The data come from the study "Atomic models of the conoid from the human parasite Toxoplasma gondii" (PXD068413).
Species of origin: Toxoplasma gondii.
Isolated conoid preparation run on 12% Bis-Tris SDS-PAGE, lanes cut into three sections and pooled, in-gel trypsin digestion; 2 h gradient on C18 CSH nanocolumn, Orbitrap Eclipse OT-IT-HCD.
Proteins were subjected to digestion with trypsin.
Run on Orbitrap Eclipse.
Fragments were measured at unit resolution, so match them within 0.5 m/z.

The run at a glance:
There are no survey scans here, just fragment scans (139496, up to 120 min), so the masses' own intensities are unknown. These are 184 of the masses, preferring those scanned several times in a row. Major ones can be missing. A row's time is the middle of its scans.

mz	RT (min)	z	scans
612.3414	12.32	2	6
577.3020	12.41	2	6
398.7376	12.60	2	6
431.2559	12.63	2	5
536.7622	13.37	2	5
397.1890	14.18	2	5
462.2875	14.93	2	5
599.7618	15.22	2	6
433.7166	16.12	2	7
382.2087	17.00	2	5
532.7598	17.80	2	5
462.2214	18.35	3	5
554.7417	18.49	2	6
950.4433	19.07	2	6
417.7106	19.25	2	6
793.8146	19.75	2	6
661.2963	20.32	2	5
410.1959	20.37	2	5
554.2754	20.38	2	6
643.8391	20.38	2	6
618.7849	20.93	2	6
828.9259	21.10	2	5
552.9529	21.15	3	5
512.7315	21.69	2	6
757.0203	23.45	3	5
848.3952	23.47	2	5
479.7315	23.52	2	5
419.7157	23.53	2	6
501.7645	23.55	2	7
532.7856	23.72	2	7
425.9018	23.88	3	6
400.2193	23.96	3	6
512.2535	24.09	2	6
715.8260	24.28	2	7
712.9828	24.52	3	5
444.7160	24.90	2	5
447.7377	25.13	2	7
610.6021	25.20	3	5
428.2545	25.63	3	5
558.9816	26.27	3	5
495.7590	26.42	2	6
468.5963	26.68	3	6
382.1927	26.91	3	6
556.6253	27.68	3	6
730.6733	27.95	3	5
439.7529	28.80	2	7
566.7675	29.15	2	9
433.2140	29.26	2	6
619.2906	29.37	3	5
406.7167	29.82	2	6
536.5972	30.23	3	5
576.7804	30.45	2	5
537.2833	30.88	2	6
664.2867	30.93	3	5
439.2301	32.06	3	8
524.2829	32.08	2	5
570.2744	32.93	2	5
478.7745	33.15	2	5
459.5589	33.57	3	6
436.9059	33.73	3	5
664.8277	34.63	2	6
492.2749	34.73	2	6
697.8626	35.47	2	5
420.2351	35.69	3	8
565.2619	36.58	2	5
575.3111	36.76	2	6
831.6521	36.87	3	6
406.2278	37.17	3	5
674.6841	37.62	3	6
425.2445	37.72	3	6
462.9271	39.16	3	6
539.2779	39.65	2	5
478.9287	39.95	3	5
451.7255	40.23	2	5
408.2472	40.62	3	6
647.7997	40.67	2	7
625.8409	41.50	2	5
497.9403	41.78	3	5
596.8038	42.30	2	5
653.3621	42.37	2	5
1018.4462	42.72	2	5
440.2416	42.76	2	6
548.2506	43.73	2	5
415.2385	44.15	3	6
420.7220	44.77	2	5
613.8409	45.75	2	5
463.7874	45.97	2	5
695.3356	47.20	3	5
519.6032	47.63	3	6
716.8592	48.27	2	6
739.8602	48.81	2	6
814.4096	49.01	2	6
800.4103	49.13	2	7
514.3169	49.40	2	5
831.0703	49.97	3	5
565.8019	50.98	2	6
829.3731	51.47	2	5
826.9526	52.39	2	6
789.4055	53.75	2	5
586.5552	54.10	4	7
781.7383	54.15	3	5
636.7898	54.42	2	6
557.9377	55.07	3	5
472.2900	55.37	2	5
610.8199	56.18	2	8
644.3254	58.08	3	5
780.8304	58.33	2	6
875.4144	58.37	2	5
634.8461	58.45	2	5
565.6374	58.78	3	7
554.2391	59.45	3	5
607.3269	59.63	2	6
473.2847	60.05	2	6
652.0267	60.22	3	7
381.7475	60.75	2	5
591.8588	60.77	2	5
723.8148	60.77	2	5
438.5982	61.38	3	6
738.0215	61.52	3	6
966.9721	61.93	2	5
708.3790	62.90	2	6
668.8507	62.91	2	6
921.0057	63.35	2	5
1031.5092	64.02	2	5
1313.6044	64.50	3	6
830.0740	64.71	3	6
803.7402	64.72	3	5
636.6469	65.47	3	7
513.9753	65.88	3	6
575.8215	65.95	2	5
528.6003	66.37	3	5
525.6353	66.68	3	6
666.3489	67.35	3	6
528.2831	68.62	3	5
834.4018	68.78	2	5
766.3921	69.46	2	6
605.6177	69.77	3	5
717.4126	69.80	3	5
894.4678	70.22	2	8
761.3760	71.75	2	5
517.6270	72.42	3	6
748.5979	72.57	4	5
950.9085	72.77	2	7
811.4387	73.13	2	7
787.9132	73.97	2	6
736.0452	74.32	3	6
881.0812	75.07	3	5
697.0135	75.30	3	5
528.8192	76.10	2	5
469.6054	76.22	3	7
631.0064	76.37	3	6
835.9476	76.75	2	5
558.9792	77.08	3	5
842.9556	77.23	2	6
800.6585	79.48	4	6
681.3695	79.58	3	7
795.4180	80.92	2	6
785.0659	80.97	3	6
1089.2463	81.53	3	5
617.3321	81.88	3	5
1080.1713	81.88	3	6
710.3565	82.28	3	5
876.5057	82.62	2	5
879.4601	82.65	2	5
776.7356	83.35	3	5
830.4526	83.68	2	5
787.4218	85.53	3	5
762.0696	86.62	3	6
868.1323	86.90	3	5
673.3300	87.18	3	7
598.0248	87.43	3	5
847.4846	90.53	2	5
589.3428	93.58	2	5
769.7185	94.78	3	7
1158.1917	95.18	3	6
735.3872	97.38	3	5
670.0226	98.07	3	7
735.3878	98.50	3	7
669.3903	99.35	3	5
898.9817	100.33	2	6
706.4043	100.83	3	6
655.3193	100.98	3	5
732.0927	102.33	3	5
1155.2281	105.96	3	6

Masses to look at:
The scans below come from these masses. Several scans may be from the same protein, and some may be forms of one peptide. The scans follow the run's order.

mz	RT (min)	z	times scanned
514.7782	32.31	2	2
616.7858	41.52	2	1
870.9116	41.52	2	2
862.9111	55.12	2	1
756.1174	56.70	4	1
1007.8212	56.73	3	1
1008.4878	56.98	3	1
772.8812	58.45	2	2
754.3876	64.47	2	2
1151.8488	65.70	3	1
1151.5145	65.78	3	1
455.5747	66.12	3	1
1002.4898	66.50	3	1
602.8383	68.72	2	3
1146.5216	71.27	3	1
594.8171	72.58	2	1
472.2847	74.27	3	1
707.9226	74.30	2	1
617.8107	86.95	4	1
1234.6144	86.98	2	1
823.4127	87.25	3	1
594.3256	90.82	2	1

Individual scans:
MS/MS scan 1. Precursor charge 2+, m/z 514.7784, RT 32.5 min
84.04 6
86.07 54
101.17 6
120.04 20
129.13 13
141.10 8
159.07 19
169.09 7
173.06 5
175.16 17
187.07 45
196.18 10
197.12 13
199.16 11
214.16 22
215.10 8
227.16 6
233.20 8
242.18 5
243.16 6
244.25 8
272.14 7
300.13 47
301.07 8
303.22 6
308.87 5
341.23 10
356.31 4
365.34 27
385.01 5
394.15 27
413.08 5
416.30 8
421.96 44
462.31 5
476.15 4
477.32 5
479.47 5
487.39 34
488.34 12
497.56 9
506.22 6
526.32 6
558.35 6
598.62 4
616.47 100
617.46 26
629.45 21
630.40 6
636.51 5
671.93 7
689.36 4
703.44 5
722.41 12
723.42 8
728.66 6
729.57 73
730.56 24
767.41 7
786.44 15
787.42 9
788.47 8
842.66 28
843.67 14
Matched peaks: 175.16 is y1; 487.39 is y4; 558.35 is y5; 629.45 is y6; 129.13 is b2; 341.23 is y3-H2O; 101.17 is a2; 86.07 is immonium L/I; 488.34 is y4 iso1; 630.40 is y6 iso1
Putative peptide: GAGDVAAQLAR
Reliability: 0.99
Other contenders: none

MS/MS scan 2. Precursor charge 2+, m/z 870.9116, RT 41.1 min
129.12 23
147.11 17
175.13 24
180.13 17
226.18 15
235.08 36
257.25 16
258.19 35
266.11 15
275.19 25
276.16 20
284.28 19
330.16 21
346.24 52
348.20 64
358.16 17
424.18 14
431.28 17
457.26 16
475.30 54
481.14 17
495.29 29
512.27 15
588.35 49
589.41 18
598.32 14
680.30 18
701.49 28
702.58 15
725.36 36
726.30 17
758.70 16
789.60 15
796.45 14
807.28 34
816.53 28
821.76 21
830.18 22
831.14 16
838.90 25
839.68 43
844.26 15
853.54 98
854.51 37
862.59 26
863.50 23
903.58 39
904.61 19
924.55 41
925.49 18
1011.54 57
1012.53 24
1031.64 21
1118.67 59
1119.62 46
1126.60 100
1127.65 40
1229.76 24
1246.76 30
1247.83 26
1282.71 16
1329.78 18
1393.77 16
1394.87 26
Matched peaks: 147.11 is y1; 275.19 is y2; 346.24 is y3; 475.30 is y4; 588.35 is y5; 701.49 is y6; 816.53 is y7; 903.58 is y8; 1031.64 is y9; 1118.67 is y10; 1246.76 is y11; 1393.77 is y12; 235.08 is b2; 348.20 is b3; 495.29 is b4; 129.12 is y1-H2O; 257.25 is y2-H2O; 258.19 is y2-NH3; 457.26 is y4-H2O; 330.16 is b3-H2O; 589.41 is y5 iso1; 702.58 is y6 iso1; 904.61 is y8 iso1; 1119.62 is y10 iso1; 1247.83 is y11 iso1
Putative peptide: M[Oxidation]SLM[Oxidation]QSQSDLLEAQK
Reliability: 0.99
Other contenders: none

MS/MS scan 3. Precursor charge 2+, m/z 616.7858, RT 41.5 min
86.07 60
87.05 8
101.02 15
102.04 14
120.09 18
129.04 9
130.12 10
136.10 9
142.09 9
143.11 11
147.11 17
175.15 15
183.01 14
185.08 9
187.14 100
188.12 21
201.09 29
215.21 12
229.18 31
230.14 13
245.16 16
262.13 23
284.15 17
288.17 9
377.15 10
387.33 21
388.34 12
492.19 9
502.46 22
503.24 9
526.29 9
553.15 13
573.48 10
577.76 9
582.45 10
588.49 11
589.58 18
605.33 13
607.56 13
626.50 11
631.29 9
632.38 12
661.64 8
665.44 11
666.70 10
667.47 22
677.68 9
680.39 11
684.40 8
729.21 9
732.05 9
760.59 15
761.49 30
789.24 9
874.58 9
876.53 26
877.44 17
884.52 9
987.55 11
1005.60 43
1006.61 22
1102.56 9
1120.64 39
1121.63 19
Matched peaks: 175.15 is y1; 288.17 is y2; 387.33 is y3; 502.46 is y4; 631.29 is y5; 229.18 is b2; 201.09 is a2
Putative peptide: LDEDEEDVLR
Reliability: 0.99
Other contenders: none

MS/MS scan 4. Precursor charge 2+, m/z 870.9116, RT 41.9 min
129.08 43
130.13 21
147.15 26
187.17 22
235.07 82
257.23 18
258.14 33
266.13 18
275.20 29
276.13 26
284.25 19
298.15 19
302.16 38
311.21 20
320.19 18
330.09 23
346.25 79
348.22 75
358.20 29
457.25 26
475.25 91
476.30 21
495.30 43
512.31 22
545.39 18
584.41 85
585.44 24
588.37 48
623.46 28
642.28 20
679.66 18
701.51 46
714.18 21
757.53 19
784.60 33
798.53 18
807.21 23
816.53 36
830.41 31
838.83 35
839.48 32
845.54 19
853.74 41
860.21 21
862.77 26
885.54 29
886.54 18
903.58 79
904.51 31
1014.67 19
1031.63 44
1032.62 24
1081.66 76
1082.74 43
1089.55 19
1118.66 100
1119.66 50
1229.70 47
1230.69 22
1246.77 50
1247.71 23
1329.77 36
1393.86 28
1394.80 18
The same precursor as scan 2. Shared peaks include that scan's y5, y6, y7, y8, y9, y10, y11 and y12.
Matched peaks: 147.15 is y1; 275.20 is y2; 346.25 is y3; 475.25 is y4; 588.37 is y5; 701.51 is y6; 816.53 is y7; 903.58 is y8; 1031.63 is y9; 1118.66 is y10; 1246.77 is y11; 1393.86 is y12; 235.07 is b2; 348.22 is b3; 495.30 is b4; 623.46 is b5; 257.23 is y2-H2O; 457.25 is y4-H2O; 798.53 is y7-H2O; 885.54 is y8-H2O; 1014.67 is y9-NH3; 330.09 is b3-H2O; 320.19 is a3; 476.30 is y4 iso1; 904.51 is y8 iso1; 1032.62 is y9 iso1; 1119.66 is y10 iso1; 1247.71 is y11 iso1; 1394.80 is y12 iso1
Putative peptide: M[Oxidation]SLM[Oxidation]QSQSDLLEAQK
Reliability: 0.99
Other contenders: none

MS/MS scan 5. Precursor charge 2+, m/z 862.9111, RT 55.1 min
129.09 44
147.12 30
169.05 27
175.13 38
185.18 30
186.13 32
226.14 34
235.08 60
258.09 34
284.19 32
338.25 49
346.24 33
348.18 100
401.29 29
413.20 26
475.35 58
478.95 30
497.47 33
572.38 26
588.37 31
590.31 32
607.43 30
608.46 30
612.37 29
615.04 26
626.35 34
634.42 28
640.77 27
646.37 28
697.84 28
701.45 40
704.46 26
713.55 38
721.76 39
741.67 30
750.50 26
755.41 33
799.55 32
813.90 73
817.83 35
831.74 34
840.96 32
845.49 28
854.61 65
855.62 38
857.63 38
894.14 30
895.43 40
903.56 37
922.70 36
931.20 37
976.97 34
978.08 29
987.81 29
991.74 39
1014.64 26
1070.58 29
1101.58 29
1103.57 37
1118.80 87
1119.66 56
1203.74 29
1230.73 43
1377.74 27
Relative to scan 2, this peptide measures about 16.00 Da lighter. Shared peaks include scan 2's b3, y1, y3, y4, y5, y6, y8 and y10. Moved by the same mass: that scan's y12 to 1377.74.
Matched peaks: 147.12 is y1; 346.24 is y3; 475.35 is y4; 588.37 is y5; 701.45 is y6; 903.56 is y8; 1118.80 is y10; 1377.74 is y12; 235.08 is b2; 348.18 is b3; 607.43 is b5; 1014.64 is y9-NH3; 1101.58 is y10-NH3; 615.04 is y11-H2O(2+); 590.31 is b5-NH3; 1119.66 is y10 iso1
Putative peptide: M[Oxidation]SLMQSQSDLLEAQK
Reliability: 0.98
Other contenders: none

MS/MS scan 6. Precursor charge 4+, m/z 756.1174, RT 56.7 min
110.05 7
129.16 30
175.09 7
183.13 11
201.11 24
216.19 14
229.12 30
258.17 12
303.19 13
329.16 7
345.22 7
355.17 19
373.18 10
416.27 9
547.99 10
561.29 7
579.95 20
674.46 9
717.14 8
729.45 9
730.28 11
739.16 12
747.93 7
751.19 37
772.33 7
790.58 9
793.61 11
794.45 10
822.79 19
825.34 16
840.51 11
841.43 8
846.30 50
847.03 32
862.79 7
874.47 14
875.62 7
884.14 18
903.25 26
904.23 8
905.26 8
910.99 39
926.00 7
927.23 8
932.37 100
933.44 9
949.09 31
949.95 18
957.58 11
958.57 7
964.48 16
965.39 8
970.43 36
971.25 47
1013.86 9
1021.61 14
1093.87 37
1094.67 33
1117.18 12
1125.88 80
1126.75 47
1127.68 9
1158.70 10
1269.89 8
Matched peaks: 175.09 is y1; 303.19 is y2; 561.29 is y4; 674.46 is y5; 874.47 is y7; 1021.61 is y8; 1158.70 is y9; 579.95 is y9(2+); 840.51 is y14(2+); 905.26 is y15(2+); 1125.88 is y19(2+); 793.61 is y20(3+); 822.79 is y21(3+); 846.30 is y22(3+); 884.14 is y23(3+); 903.25 is y24(3+); 970.43 is y26(3+); 229.12 is b2; 373.18 is b4; 772.33 is b8; 355.17 is b4-H2O; 201.11 is a2; 345.22 is a4; 110.05 is immonium H; 875.62 is y7 iso1
Putative peptide: IDSGIASKPQESETFSSVHM[Oxidation]SILEEQR
Reliability: 0.99
Other contenders: none

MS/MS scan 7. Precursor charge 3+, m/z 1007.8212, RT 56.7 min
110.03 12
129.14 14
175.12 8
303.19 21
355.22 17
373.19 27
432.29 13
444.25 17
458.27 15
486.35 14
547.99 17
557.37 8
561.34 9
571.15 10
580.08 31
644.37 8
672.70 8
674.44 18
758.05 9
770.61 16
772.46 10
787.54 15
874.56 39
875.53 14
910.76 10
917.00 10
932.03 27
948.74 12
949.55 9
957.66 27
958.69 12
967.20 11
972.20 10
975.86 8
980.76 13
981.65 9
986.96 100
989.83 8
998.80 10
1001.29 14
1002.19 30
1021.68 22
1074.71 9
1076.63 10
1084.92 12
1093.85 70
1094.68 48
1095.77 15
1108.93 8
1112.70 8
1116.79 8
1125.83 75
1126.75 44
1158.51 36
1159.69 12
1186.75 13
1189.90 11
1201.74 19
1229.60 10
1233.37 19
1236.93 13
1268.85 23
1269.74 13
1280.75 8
The same neutral mass as scan 6, at another charge and at about the same time. Recurring here: that scan's y2, y4, y5, y7, y8, y9, y9(2+) and y19(2+).
Matched peaks: 175.12 is y1; 303.19 is y2; 432.29 is y3; 561.34 is y4; 674.44 is y5; 787.54 is y6; 874.56 is y7; 1021.68 is y8; 1158.51 is y9; 580.08 is y9(2+); 948.74 is y16(2+); 1125.83 is y19(2+); 1189.90 is y20(2+); 1233.37 is y21(2+); 1268.85 is y22(2+); 373.19 is b4; 486.35 is b5; 557.37 is b6; 644.37 is b7; 772.46 is b8; 1001.29 is b19(2+); 1074.71 is b20(2+); 1116.79 is y19-H2O(2+); 355.22 is b4-H2O; 1002.19 is parent-H2O(3+); 110.03 is immonium H; 875.53 is y7 iso1; 1159.69 is y9 iso1
Putative peptide: IDSGIASKPQESETFSSVHM[Oxidation]SILEEQR
Reliability: 0.99
Other contenders: none

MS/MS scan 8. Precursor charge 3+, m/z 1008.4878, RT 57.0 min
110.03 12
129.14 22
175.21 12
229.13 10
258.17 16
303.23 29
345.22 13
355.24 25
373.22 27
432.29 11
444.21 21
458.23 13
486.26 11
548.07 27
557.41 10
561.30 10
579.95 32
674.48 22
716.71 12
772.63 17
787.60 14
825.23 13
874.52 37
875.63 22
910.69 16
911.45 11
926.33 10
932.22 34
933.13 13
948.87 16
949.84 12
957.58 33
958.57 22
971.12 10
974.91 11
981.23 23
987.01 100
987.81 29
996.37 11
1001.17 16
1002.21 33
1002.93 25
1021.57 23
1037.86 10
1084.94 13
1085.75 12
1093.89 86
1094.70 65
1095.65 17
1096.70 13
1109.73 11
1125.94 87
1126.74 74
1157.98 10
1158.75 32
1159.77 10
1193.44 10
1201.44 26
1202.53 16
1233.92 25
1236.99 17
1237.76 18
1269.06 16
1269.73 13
Matched peaks: 175.21 is y1; 303.23 is y2; 432.29 is y3; 561.30 is y4; 674.48 is y5; 874.52 is y7; 1021.57 is y8; 1158.75 is y9; 579.95 is y9(2+); 1125.94 is y19(2+); 229.13 is b2; 373.22 is b4; 486.26 is b5; 557.41 is b6; 772.63 is b8; 1001.17 is b19(2+); 355.24 is b4-H2O; 345.22 is a4; 716.71 is y12(2+) or b20(3+); 932.22 is y25(3+) or b18(2+); 1002.21 is parent-H2O(3+); 110.03 is immonium H; 875.63 is y7 iso1; 1159.77 is y9 iso1
Putative peptide: IDSGIASKPQESETFSSVHM[Oxidation]SILEEQR via the M+2 peak
Reliability: 0.90
Other contenders: IDSGIASKPQ[Deamidated]ESETFSSVHM[Oxidation]SILEEQR via the M+1 peak [0.10]

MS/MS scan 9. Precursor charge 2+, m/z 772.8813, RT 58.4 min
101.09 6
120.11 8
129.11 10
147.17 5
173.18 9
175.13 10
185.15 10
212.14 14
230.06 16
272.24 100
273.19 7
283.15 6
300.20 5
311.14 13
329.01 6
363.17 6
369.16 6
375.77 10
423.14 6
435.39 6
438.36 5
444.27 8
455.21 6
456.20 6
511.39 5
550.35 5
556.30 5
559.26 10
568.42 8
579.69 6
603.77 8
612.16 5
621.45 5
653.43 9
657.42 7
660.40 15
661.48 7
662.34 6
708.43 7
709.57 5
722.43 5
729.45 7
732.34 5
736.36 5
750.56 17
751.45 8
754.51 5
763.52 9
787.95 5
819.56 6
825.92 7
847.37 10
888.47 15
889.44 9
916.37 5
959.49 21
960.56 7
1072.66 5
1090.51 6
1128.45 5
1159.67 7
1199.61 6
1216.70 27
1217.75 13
Matched peaks: 175.13 is y1; 272.24 is y2; 444.27 is y4; 559.26 is y5; 660.40 is y6; 888.47 is y8; 959.49 is y9; 1072.66 is y10; 1159.67 is y11; 1216.70 is y12; 129.11 is b2; 230.06 is b3; 657.42 is b8; 1199.61 is y12-NH3; 212.14 is b3-H2O; 311.14 is b4-H2O; 455.21 is b6-H2O; 568.42 is b7-H2O; 754.51 is b9-H2O; 101.09 is a2; 661.48 is y6 iso1; 889.44 is y8 iso1; 960.56 is y9 iso1; 1217.75 is y12 iso1
Putative peptide: GATVGSLADLTDGDPR
Reliability: 0.99
Other contenders: none

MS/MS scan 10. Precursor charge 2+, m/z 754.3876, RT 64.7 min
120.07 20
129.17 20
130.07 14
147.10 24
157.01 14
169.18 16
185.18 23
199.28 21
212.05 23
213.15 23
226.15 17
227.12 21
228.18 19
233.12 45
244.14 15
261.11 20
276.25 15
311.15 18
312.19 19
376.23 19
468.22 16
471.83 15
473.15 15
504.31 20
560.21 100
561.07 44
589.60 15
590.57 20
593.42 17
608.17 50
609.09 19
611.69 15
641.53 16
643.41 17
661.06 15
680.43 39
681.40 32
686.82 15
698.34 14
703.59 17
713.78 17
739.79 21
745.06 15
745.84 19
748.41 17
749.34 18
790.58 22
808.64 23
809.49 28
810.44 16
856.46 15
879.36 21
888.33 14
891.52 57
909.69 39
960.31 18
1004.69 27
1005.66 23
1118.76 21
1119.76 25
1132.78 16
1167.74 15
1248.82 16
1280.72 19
Matched peaks: 147.10 is y1; 276.25 is y2; 703.59 is y7; 790.58 is y8; 891.52 is y9; 1004.69 is y10; 1132.78 is y11; 261.11 is b2; 376.23 is b3; 504.31 is b4; 129.17 is y1-H2O; 888.33 is b8-H2O; 120.07 is a1; 233.12 is a2
Putative peptide: M[Oxidation]LDQLTSTLAAAEK
Reliability: 0.99
Other contenders: none

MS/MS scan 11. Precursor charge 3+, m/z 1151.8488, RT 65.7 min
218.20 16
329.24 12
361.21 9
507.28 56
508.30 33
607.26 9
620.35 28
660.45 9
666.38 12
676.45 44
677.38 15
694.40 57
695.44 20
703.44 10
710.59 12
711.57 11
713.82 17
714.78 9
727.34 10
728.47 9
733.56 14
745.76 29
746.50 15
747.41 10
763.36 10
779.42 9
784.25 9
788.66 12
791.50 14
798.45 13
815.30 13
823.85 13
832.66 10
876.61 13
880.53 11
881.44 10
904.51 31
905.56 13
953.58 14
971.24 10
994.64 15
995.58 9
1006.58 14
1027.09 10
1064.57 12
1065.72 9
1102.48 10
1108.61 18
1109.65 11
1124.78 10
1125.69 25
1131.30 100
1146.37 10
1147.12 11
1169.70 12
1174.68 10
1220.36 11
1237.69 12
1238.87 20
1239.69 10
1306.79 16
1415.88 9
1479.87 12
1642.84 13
Matched peaks: 218.20 is y2; 507.28 is y4; 620.35 is y5; 733.56 is y6; 880.53 is y7; 994.64 is y8; 1108.61 is y9; 1237.69 is y10; 1479.87 is y12; 1642.84 is y13; 1131.30 is y19(2+); 694.40 is b7; 791.50 is b8; 904.51 is b9; 1064.57 is b10; 1306.79 is b12; 746.50 is b14(2+); 832.66 is b16(2+); 329.24 is y3-H2O; 676.45 is b7-H2O; 1174.68 is b11-H2O; 666.38 is a7; 677.38 is b7-H2O iso1; 695.44 is b7 iso1; 905.56 is b9 iso1; 995.58 is y8 iso1; 1065.72 is b10 iso1; 1109.65 is y9 iso1
Putative peptide: SPEGHSVPIC[Carbamidomethyl]QNNATAFYNQENNM[Oxidation]LIC[Carbamidomethyl]EAK via the M+1 peak
Reliability: 0.98
Other contenders: none

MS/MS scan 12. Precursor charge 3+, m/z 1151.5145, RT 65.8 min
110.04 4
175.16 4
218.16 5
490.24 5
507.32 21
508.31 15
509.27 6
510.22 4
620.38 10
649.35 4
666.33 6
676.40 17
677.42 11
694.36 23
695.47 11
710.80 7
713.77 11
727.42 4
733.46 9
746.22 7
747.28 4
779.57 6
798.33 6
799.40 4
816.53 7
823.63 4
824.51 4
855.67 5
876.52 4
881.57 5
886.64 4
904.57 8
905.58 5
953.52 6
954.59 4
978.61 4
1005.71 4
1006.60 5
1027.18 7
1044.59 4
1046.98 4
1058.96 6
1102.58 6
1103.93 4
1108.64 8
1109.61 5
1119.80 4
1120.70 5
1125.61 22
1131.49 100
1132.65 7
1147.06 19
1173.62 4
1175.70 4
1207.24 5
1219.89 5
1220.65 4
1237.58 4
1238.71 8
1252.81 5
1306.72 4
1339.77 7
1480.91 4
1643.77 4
Matched peaks: 218.16 is y2; 507.32 is y4; 620.38 is y5; 733.46 is y6; 1237.58 is y10; 1131.49 is y19(2+); 694.36 is b7; 904.57 is b9; 1306.72 is b12; 1044.59 is b19(2+); 676.40 is b7-H2O; 978.61 is b18-H2O(2+); 876.52 is a9; 695.47 is b7 iso1; 905.58 is b9 iso1
Putative peptide: SPEGHSVPIC[Carbamidomethyl]QNNATAFYNQENNM[Oxidation]LIC[Carbamidomethyl]EAK
Reliability: 0.99
Other contenders: none

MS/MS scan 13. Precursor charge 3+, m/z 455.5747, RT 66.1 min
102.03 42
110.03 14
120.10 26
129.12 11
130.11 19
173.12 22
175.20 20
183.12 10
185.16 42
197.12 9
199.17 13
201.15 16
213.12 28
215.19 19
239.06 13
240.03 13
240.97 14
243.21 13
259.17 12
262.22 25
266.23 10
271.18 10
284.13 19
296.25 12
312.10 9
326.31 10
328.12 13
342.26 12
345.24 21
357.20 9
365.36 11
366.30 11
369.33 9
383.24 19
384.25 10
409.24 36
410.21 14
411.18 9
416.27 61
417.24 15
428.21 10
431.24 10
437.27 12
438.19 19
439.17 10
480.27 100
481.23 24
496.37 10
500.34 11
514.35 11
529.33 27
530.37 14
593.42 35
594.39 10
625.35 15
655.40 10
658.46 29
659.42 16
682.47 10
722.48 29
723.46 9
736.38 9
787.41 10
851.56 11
Matched peaks: 175.20 is y1; 262.22 is y2; 409.24 is y3; 480.27 is y4; 593.42 is y5; 722.48 is y6; 213.12 is b2; 514.35 is b5; 296.25 is b3-H2O; 383.24 is b4-H2O; 496.37 is b5-H2O; 185.16 is a2; 410.21 is y3 iso1; 481.23 is y4 iso1; 594.39 is y5 iso1; 723.46 is y6 iso1
Putative peptide: VLTSLEELAM[Oxidation]SR
Reliability: 0.99
Other contenders: none

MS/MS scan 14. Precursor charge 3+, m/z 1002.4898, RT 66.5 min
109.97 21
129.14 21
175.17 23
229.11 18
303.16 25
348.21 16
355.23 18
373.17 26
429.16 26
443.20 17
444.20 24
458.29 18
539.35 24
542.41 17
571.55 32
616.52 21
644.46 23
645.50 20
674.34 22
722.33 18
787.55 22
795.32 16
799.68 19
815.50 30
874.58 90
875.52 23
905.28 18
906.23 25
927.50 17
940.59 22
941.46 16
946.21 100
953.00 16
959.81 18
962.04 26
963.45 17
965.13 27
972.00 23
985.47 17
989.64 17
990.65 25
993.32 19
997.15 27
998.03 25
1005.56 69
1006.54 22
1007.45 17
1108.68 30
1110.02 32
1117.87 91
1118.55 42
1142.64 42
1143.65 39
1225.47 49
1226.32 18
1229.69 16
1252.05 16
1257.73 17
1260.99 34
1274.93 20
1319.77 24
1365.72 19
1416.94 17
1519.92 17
Compared with scan 6, this peptide measures about 15.99 Da lighter. Recurring here: scan 6's b2, b4, y1, y2, y5 and y7. Moved by the same mass, divided by the ion's charge: scan 6's y8 to 1005.56, y9 to 1142.64, y19(2+) to 1117.87, y26(3+) to 965.13.
Matched peaks: 175.17 is y1; 303.16 is y2; 674.34 is y5; 787.55 is y6; 874.58 is y7; 1005.56 is y8; 1142.64 is y9; 940.59 is y16(2+); 1117.87 is y19(2+); 1225.47 is y21(2+); 1260.99 is y22(2+); 965.13 is y26(3+); 229.11 is b2; 373.17 is b4; 644.46 is b7; 722.33 is b14(2+); 1110.02 is b21(2+); 355.23 is b4-H2O; 539.35 is b6-H2O; 458.29 is a5; 1108.68 is b11-H2O or y19-H2O(2+); 109.97 is immonium H; 875.52 is y7 iso1; 1006.54 is y8 iso1
Putative peptide: IDSGIASKPQESETFSSVHMSILEEQR
Reliability: 0.99
Other contenders: none

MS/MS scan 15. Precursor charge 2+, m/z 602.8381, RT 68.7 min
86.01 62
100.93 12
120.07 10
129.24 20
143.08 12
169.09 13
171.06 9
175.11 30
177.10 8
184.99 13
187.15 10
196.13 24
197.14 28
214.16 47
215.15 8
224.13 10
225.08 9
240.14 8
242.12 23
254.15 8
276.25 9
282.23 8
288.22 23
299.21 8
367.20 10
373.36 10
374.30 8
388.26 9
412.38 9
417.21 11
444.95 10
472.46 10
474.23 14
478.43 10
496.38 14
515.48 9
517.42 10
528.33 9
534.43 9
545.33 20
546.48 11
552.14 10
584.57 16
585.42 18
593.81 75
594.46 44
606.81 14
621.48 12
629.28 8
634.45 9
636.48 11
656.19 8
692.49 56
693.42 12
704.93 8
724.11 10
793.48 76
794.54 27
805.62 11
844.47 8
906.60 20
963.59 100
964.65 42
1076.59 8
Matched peaks: 175.11 is y1; 288.22 is y2; 417.21 is y3; 545.33 is y4; 692.49 is y5; 793.48 is y6; 906.60 is y7; 963.59 is y8; 1076.59 is y9; 242.12 is b2; 299.21 is b3; 412.38 is b4; 528.33 is y4-NH3; 224.13 is b2-H2O; 282.23 is b3-NH3; 496.38 is b5-NH3; 214.16 is a2; 593.81 is parent-H2O(2+); 86.01 is immonium L/I; 120.07 is immonium F; 693.42 is y5 iso1; 794.54 is y6 iso1; 964.65 is y8 iso1
Putative peptide: QLGLTFQELR
Reliability: 0.99
Other contenders: none

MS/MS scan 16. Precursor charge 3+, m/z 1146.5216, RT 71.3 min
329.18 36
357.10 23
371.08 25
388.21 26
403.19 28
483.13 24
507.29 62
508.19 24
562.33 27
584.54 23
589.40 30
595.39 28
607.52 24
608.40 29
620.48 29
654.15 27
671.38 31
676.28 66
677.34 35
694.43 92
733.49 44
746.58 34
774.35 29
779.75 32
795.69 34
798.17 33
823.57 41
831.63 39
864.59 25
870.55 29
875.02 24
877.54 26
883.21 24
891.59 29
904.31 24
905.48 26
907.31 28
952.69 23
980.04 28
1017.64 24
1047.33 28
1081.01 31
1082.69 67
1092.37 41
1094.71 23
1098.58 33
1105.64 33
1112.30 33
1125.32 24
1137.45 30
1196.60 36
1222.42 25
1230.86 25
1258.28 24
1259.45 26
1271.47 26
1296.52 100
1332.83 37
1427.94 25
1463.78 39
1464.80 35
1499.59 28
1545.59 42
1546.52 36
Matched peaks: 507.29 is y4; 620.48 is y5; 733.49 is y6; 864.59 is y7; 1463.78 is y12; 595.39 is b6; 694.43 is b7; 654.15 is b12(2+); 746.58 is b14(2+); 1545.59 is b27(2+); 1258.28 is y21-H2O(2+); 823.57 is b16-H2O(2+); 508.19 is y4 iso1; 1464.80 is y12 iso1
Putative peptide: SPEGHSVPIC[Carbamidomethyl]QNNATAFYNQENNMLIC[Carbamidomethyl]EAK via the M+1 peak
Reliability: 0.98
Other contenders: none

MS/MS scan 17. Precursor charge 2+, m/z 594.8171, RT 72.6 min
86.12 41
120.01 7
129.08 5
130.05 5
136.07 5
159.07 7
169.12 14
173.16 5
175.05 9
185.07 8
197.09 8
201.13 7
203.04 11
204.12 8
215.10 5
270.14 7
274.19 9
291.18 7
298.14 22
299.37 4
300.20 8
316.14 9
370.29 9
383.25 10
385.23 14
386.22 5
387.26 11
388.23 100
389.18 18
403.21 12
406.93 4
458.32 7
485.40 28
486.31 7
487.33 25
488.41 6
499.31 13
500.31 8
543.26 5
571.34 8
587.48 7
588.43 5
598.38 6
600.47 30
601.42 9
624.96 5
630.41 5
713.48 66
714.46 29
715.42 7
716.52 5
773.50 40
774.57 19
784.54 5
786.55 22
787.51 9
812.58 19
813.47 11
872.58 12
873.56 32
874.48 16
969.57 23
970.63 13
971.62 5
Matched peaks: 291.18 is y3; 388.23 is y4; 487.33 is y5; 600.47 is y6; 786.55 is y7; 873.56 is y8; 203.04 is b2; 316.14 is b3; 403.21 is b4; 129.08 is y1-H2O; 274.19 is y3-NH3; 370.29 is y4-H2O; 969.57 is y9-NH3; 185.07 is b2-H2O; 298.14 is b3-H2O; 385.23 is b4-H2O; 571.34 is b5-H2O; 175.05 is a2; 773.50 is a7; 86.12 is immonium L/I; 159.07 is immonium W; 389.18 is y4 iso1; 488.41 is y5 iso1; 601.42 is y6 iso1; 787.51 is y7 iso1; 874.48 is y8 iso1; 970.63 is y9-NH3 iso1
Putative peptide: DSLSWIVPSGK
Reliability: 0.99
Other contenders: none

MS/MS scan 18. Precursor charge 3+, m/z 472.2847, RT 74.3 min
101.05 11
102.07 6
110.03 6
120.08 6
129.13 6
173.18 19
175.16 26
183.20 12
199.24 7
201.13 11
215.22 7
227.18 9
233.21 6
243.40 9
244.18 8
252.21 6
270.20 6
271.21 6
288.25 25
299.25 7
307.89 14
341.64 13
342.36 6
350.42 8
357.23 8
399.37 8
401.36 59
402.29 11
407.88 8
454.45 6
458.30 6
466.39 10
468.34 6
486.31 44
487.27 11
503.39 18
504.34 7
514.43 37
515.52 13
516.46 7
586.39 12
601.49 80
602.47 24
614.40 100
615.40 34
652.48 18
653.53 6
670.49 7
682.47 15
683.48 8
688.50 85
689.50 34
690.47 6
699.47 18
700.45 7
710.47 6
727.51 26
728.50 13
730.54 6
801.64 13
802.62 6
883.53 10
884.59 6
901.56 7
Matched peaks: 175.16 is y1; 288.25 is y2; 401.36 is y3; 201.13 is y3(2+); 514.43 is y4; 601.49 is y5; 688.50 is y6; 801.64 is y7; 357.23 is b3; 486.31 is b4; 614.40 is b5; 307.89 is b5(2+); 727.51 is b6; 407.88 is b7(2+); 901.56 is b8; 670.49 is y6-H2O; 227.18 is b2-NH3; 468.34 is b4-H2O; 710.47 is b6-NH3; 883.53 is b8-H2O; 458.30 is a4; 586.39 is y10(2+) or a5; 466.39 is parent-H2O(3+); 402.29 is y3 iso1; 487.27 is b4 iso1; 515.52 is y4 iso1; 602.47 is y5 iso1; 615.40 is b5 iso1; 689.50 is y6 iso1; 728.50 is b6 iso1; 802.62 is y7 iso1; 884.59 is b8-H2O iso1
Putative peptide: SRLEQLSSLLLR
Reliability: 0.99
Other contenders: none

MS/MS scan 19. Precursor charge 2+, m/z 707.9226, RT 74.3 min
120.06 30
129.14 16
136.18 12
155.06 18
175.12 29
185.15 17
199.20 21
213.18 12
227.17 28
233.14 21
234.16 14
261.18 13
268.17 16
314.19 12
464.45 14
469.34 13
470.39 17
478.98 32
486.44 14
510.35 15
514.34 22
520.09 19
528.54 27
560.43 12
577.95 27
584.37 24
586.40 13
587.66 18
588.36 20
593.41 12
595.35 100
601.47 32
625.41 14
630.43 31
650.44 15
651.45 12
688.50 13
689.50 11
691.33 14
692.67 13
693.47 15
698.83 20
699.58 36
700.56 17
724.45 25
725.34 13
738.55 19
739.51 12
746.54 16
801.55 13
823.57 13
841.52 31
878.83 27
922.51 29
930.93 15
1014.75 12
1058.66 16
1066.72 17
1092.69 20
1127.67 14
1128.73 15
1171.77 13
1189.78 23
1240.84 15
The same neutral mass as scan 18, at another charge and at about the same time. Recurring here: scan 18's b4, y1, y4, y5, y6 and y7.
Matched peaks: 175.12 is y1; 514.34 is y4; 601.47 is y5; 688.50 is y6; 801.55 is y7; 1058.66 is y9; 1171.77 is y10; 486.44 is b4; 1014.75 is b9; 1127.67 is b10; 1240.84 is b11; 584.37 is y5-NH3; 227.17 is b2-NH3; 469.34 is b4-NH3; 586.40 is a5 or y10(2+); 698.83 is parent-H2O(2+)
Putative peptide: SRLEQLSSLLLR
Reliability: 0.99
Other contenders: none

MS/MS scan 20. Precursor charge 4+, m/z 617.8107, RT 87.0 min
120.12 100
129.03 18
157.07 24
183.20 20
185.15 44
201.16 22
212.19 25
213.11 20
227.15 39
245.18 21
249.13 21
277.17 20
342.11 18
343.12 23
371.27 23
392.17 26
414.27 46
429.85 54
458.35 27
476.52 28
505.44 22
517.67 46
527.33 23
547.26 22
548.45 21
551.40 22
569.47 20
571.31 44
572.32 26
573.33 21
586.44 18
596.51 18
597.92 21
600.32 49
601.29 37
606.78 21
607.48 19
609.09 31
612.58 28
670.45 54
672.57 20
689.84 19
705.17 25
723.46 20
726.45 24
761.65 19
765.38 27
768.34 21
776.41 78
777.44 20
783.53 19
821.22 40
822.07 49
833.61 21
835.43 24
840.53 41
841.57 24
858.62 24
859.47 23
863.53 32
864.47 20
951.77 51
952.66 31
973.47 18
Matched peaks: 371.27 is y3; 458.35 is y4; 571.31 is y5; 670.45 is y6; 783.53 is y7; 951.77 is y9; 476.52 is y9(2+); 517.67 is y14(3+); 833.61 is y15(2+); 343.12 is b4; 414.27 is b5; 527.33 is b6; 212.19 is b3-H2O; 120.12 is immonium F; 952.66 is y9 iso1
Putative peptide: ASALAIFEDPEDEEPAIVLSSHK
Reliability: 0.99
Other contenders: none

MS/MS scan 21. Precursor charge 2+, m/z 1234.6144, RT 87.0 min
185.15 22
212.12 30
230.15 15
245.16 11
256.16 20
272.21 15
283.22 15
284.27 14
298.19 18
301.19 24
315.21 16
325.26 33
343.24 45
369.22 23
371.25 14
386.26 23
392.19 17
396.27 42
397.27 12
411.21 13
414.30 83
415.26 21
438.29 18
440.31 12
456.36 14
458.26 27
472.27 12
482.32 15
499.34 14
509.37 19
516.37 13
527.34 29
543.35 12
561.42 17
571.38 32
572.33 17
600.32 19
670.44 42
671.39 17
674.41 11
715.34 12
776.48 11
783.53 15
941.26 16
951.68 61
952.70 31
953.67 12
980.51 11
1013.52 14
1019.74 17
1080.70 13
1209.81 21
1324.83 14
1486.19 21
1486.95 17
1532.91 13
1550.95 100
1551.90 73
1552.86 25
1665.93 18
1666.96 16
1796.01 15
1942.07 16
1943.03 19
The same neutral mass as scan 20, at another charge and at about the same time. Recurring here: that scan's b5, b6, y3, y4, y5, y6, y7 and y9.
Matched peaks: 284.27 is y2; 371.25 is y3; 458.26 is y4; 571.38 is y5; 670.44 is y6; 783.53 is y7; 951.68 is y9; 1080.70 is y10; 1209.81 is y11; 1324.83 is y12; 1550.95 is y14; 1665.93 is y15; 1942.07 is y17; 230.15 is b3; 343.24 is b4; 414.30 is b5; 527.34 is b6; 674.41 is b7; 440.31 is y4-H2O; 1532.91 is y14-H2O; 212.12 is b3-H2O; 325.26 is b4-H2O; 396.27 is b5-H2O; 509.37 is b6-H2O; 315.21 is a4; 386.26 is a5; 499.34 is a6; 397.27 is b5-H2O iso1; 415.26 is b5 iso1; 671.39 is y6 iso1; 952.70 is y9 iso1; 1551.90 is y14 iso1; 1666.96 is y15 iso1; 1943.03 is y17 iso1
Putative peptide: ASALAIFEDPEDEEPAIVLSSHK
Reliability: 0.99
Other contenders: none

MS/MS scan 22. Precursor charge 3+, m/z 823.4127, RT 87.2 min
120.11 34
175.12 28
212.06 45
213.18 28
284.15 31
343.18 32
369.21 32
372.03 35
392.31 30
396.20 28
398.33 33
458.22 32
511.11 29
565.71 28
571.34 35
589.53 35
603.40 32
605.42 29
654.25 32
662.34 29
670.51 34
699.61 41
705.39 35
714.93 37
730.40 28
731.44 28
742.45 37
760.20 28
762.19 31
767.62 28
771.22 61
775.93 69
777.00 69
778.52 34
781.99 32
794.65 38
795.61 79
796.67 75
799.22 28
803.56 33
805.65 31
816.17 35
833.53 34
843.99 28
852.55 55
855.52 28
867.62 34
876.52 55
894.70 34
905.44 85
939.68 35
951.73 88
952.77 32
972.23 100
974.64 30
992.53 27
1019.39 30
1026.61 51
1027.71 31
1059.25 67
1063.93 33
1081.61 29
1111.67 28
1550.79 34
The same neutral mass as scan 21, at another charge and at about the same time. Recurring here: scan 21's b4, y2, y4, y5, y6, y9 and y14.
Matched peaks: 284.15 is y2; 458.22 is y4; 571.34 is y5; 670.51 is y6; 392.31 is y7(2+); 951.73 is y9; 605.42 is y11(2+); 1550.79 is y14; 775.93 is y14(2+); 833.53 is y15(2+); 1063.93 is y19(2+); 343.18 is b4; 803.56 is b8; 396.20 is b5-H2O; 799.22 is b15-H2O(2+); 1019.39 is y18-H2O(2+) or y18-NH3(2+); 120.11 is immonium F; 952.77 is y9 iso1
Putative peptide: ASALAIFEDPEDEEPAIVLSSHK
Reliability: 0.99
Other contenders: none

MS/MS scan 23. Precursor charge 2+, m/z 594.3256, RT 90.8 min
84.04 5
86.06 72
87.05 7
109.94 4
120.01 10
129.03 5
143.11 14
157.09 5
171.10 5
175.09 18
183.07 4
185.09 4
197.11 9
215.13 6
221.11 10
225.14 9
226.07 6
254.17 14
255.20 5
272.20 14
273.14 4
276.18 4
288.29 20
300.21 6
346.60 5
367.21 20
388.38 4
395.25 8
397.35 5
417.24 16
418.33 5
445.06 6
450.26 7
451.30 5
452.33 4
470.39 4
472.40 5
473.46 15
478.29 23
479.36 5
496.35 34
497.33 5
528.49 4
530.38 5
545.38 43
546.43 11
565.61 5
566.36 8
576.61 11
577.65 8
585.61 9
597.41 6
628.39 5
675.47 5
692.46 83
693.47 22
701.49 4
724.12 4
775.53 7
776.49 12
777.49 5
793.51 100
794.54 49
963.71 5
Compared with scan 15, the neutral mass is about 17.03 Da lighter. Shared peaks include that scan's y1, y2, y3, y4, y5, y6 and y8. Moved by the same mass: scan 15's b2 to 225.14, b4 to 395.25.
Matched peaks: 175.09 is y1; 288.29 is y2; 417.24 is y3; 545.38 is y4; 692.46 is y5; 793.51 is y6; 397.35 is y6(2+); 963.71 is y8; 225.14 is b2; 395.25 is b4; 496.35 is b5; 157.09 is y1-H2O; 675.47 is y5-NH3; 775.53 is y6-H2O; 776.49 is y6-NH3; 473.46 is y8-H2O(2+); 478.29 is b5-H2O; 84.04 is a1; 197.11 is a2; 254.17 is a3; 367.21 is a4; 585.61 is parent-H2O(2+); 86.06 is immonium L/I; 120.01 is immonium F; 418.33 is y3 iso1; 497.33 is b5 iso1; 546.43 is y4 iso1; 693.47 is y5 iso1; 777.49 is y6-NH3 iso1; 794.54 is y6 iso1
Putative peptide: [Gln->pyro-Glu]-QLGLTFQELR
Reliability: 0.99
Other contenders: none

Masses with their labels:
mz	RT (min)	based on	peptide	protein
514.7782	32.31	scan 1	GAGDVAAQLAR	PH domain-containing protein (S8GEJ5)
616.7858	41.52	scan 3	LDEDEEDVLR	PH domain-containing protein (S8GEJ5)
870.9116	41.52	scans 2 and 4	M[Oxidation]SLM[Oxidation]QSQSDLLEAQK	PH domain-containing protein (S8GEJ5)
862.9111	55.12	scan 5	M[Oxidation]SLMQSQSDLLEAQK	PH domain-containing protein (S8GEJ5)
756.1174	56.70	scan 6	IDSGIASKPQESETFSSVHM[Oxidation]SILEEQR	PH domain-containing protein (S8GEJ5)
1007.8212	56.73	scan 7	IDSGIASKPQESETFSSVHM[Oxidation]SILEEQR	PH domain-containing protein (S8GEJ5)
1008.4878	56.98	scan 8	IDSGIASKPQESETFSSVHM[Oxidation]SILEEQR via the M+2 peak	PH domain-containing protein (S8GEJ5)
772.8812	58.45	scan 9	GATVGSLADLTDGDPR	PH domain-containing protein (S8GEJ5)
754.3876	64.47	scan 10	M[Oxidation]LDQLTSTLAAAEK	PH domain-containing protein (S8GEJ5)
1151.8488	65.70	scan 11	SPEGHSVPIC[Carbamidomethyl]QNNATAFYNQENNM[Oxidation]LIC[Carbamidomethyl]EAK via the M+1 peak	PH domain-containing protein (S8GEJ5)
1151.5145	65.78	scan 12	SPEGHSVPIC[Carbamidomethyl]QNNATAFYNQENNM[Oxidation]LIC[Carbamidomethyl]EAK	PH domain-containing protein (S8GEJ5)
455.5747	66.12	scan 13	VLTSLEELAM[Oxidation]SR	PH domain-containing protein (S8GEJ5)
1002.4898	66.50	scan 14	IDSGIASKPQESETFSSVHMSILEEQR	PH domain-containing protein (S8GEJ5)
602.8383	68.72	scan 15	QLGLTFQELR	PH domain-containing protein (S8GEJ5)
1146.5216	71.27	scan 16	SPEGHSVPIC[Carbamidomethyl]QNNATAFYNQENNMLIC[Carbamidomethyl]EAK via the M+1 peak	PH domain-containing protein (S8GEJ5)
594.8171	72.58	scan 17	DSLSWIVPSGK	PH domain-containing protein (S8GEJ5)
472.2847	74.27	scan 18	SRLEQLSSLLLR	PH domain-containing protein (S8GEJ5)
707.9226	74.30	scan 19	SRLEQLSSLLLR	PH domain-containing protein (S8GEJ5)
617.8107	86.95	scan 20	ASALAIFEDPEDEEPAIVLSSHK	PH domain-containing protein (S8GEJ5)
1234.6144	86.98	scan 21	ASALAIFEDPEDEEPAIVLSSHK	PH domain-containing protein (S8GEJ5)
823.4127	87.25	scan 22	ASALAIFEDPEDEEPAIVLSSHK	PH domain-containing protein (S8GEJ5)
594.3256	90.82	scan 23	[Gln->pyro-Glu]-QLGLTFQELR	PH domain-containing protein (S8GEJ5)

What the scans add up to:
- Scans 1, 2, 3, 4, 5, 6, 7, 8, 9, 10, 11, 12, 13, 14, 15, 16, 17, 18, 19, 20, 21, 22 and 23: 12 peptides of PH domain-containing protein (TGME49_202120, S8GEJ5). These scans cover residues 299-308, 319-330, 380-393, 434-460, 474-483, 487-501, 561-587, 593-604, 648-670 and 738-778 of its 1322 residues.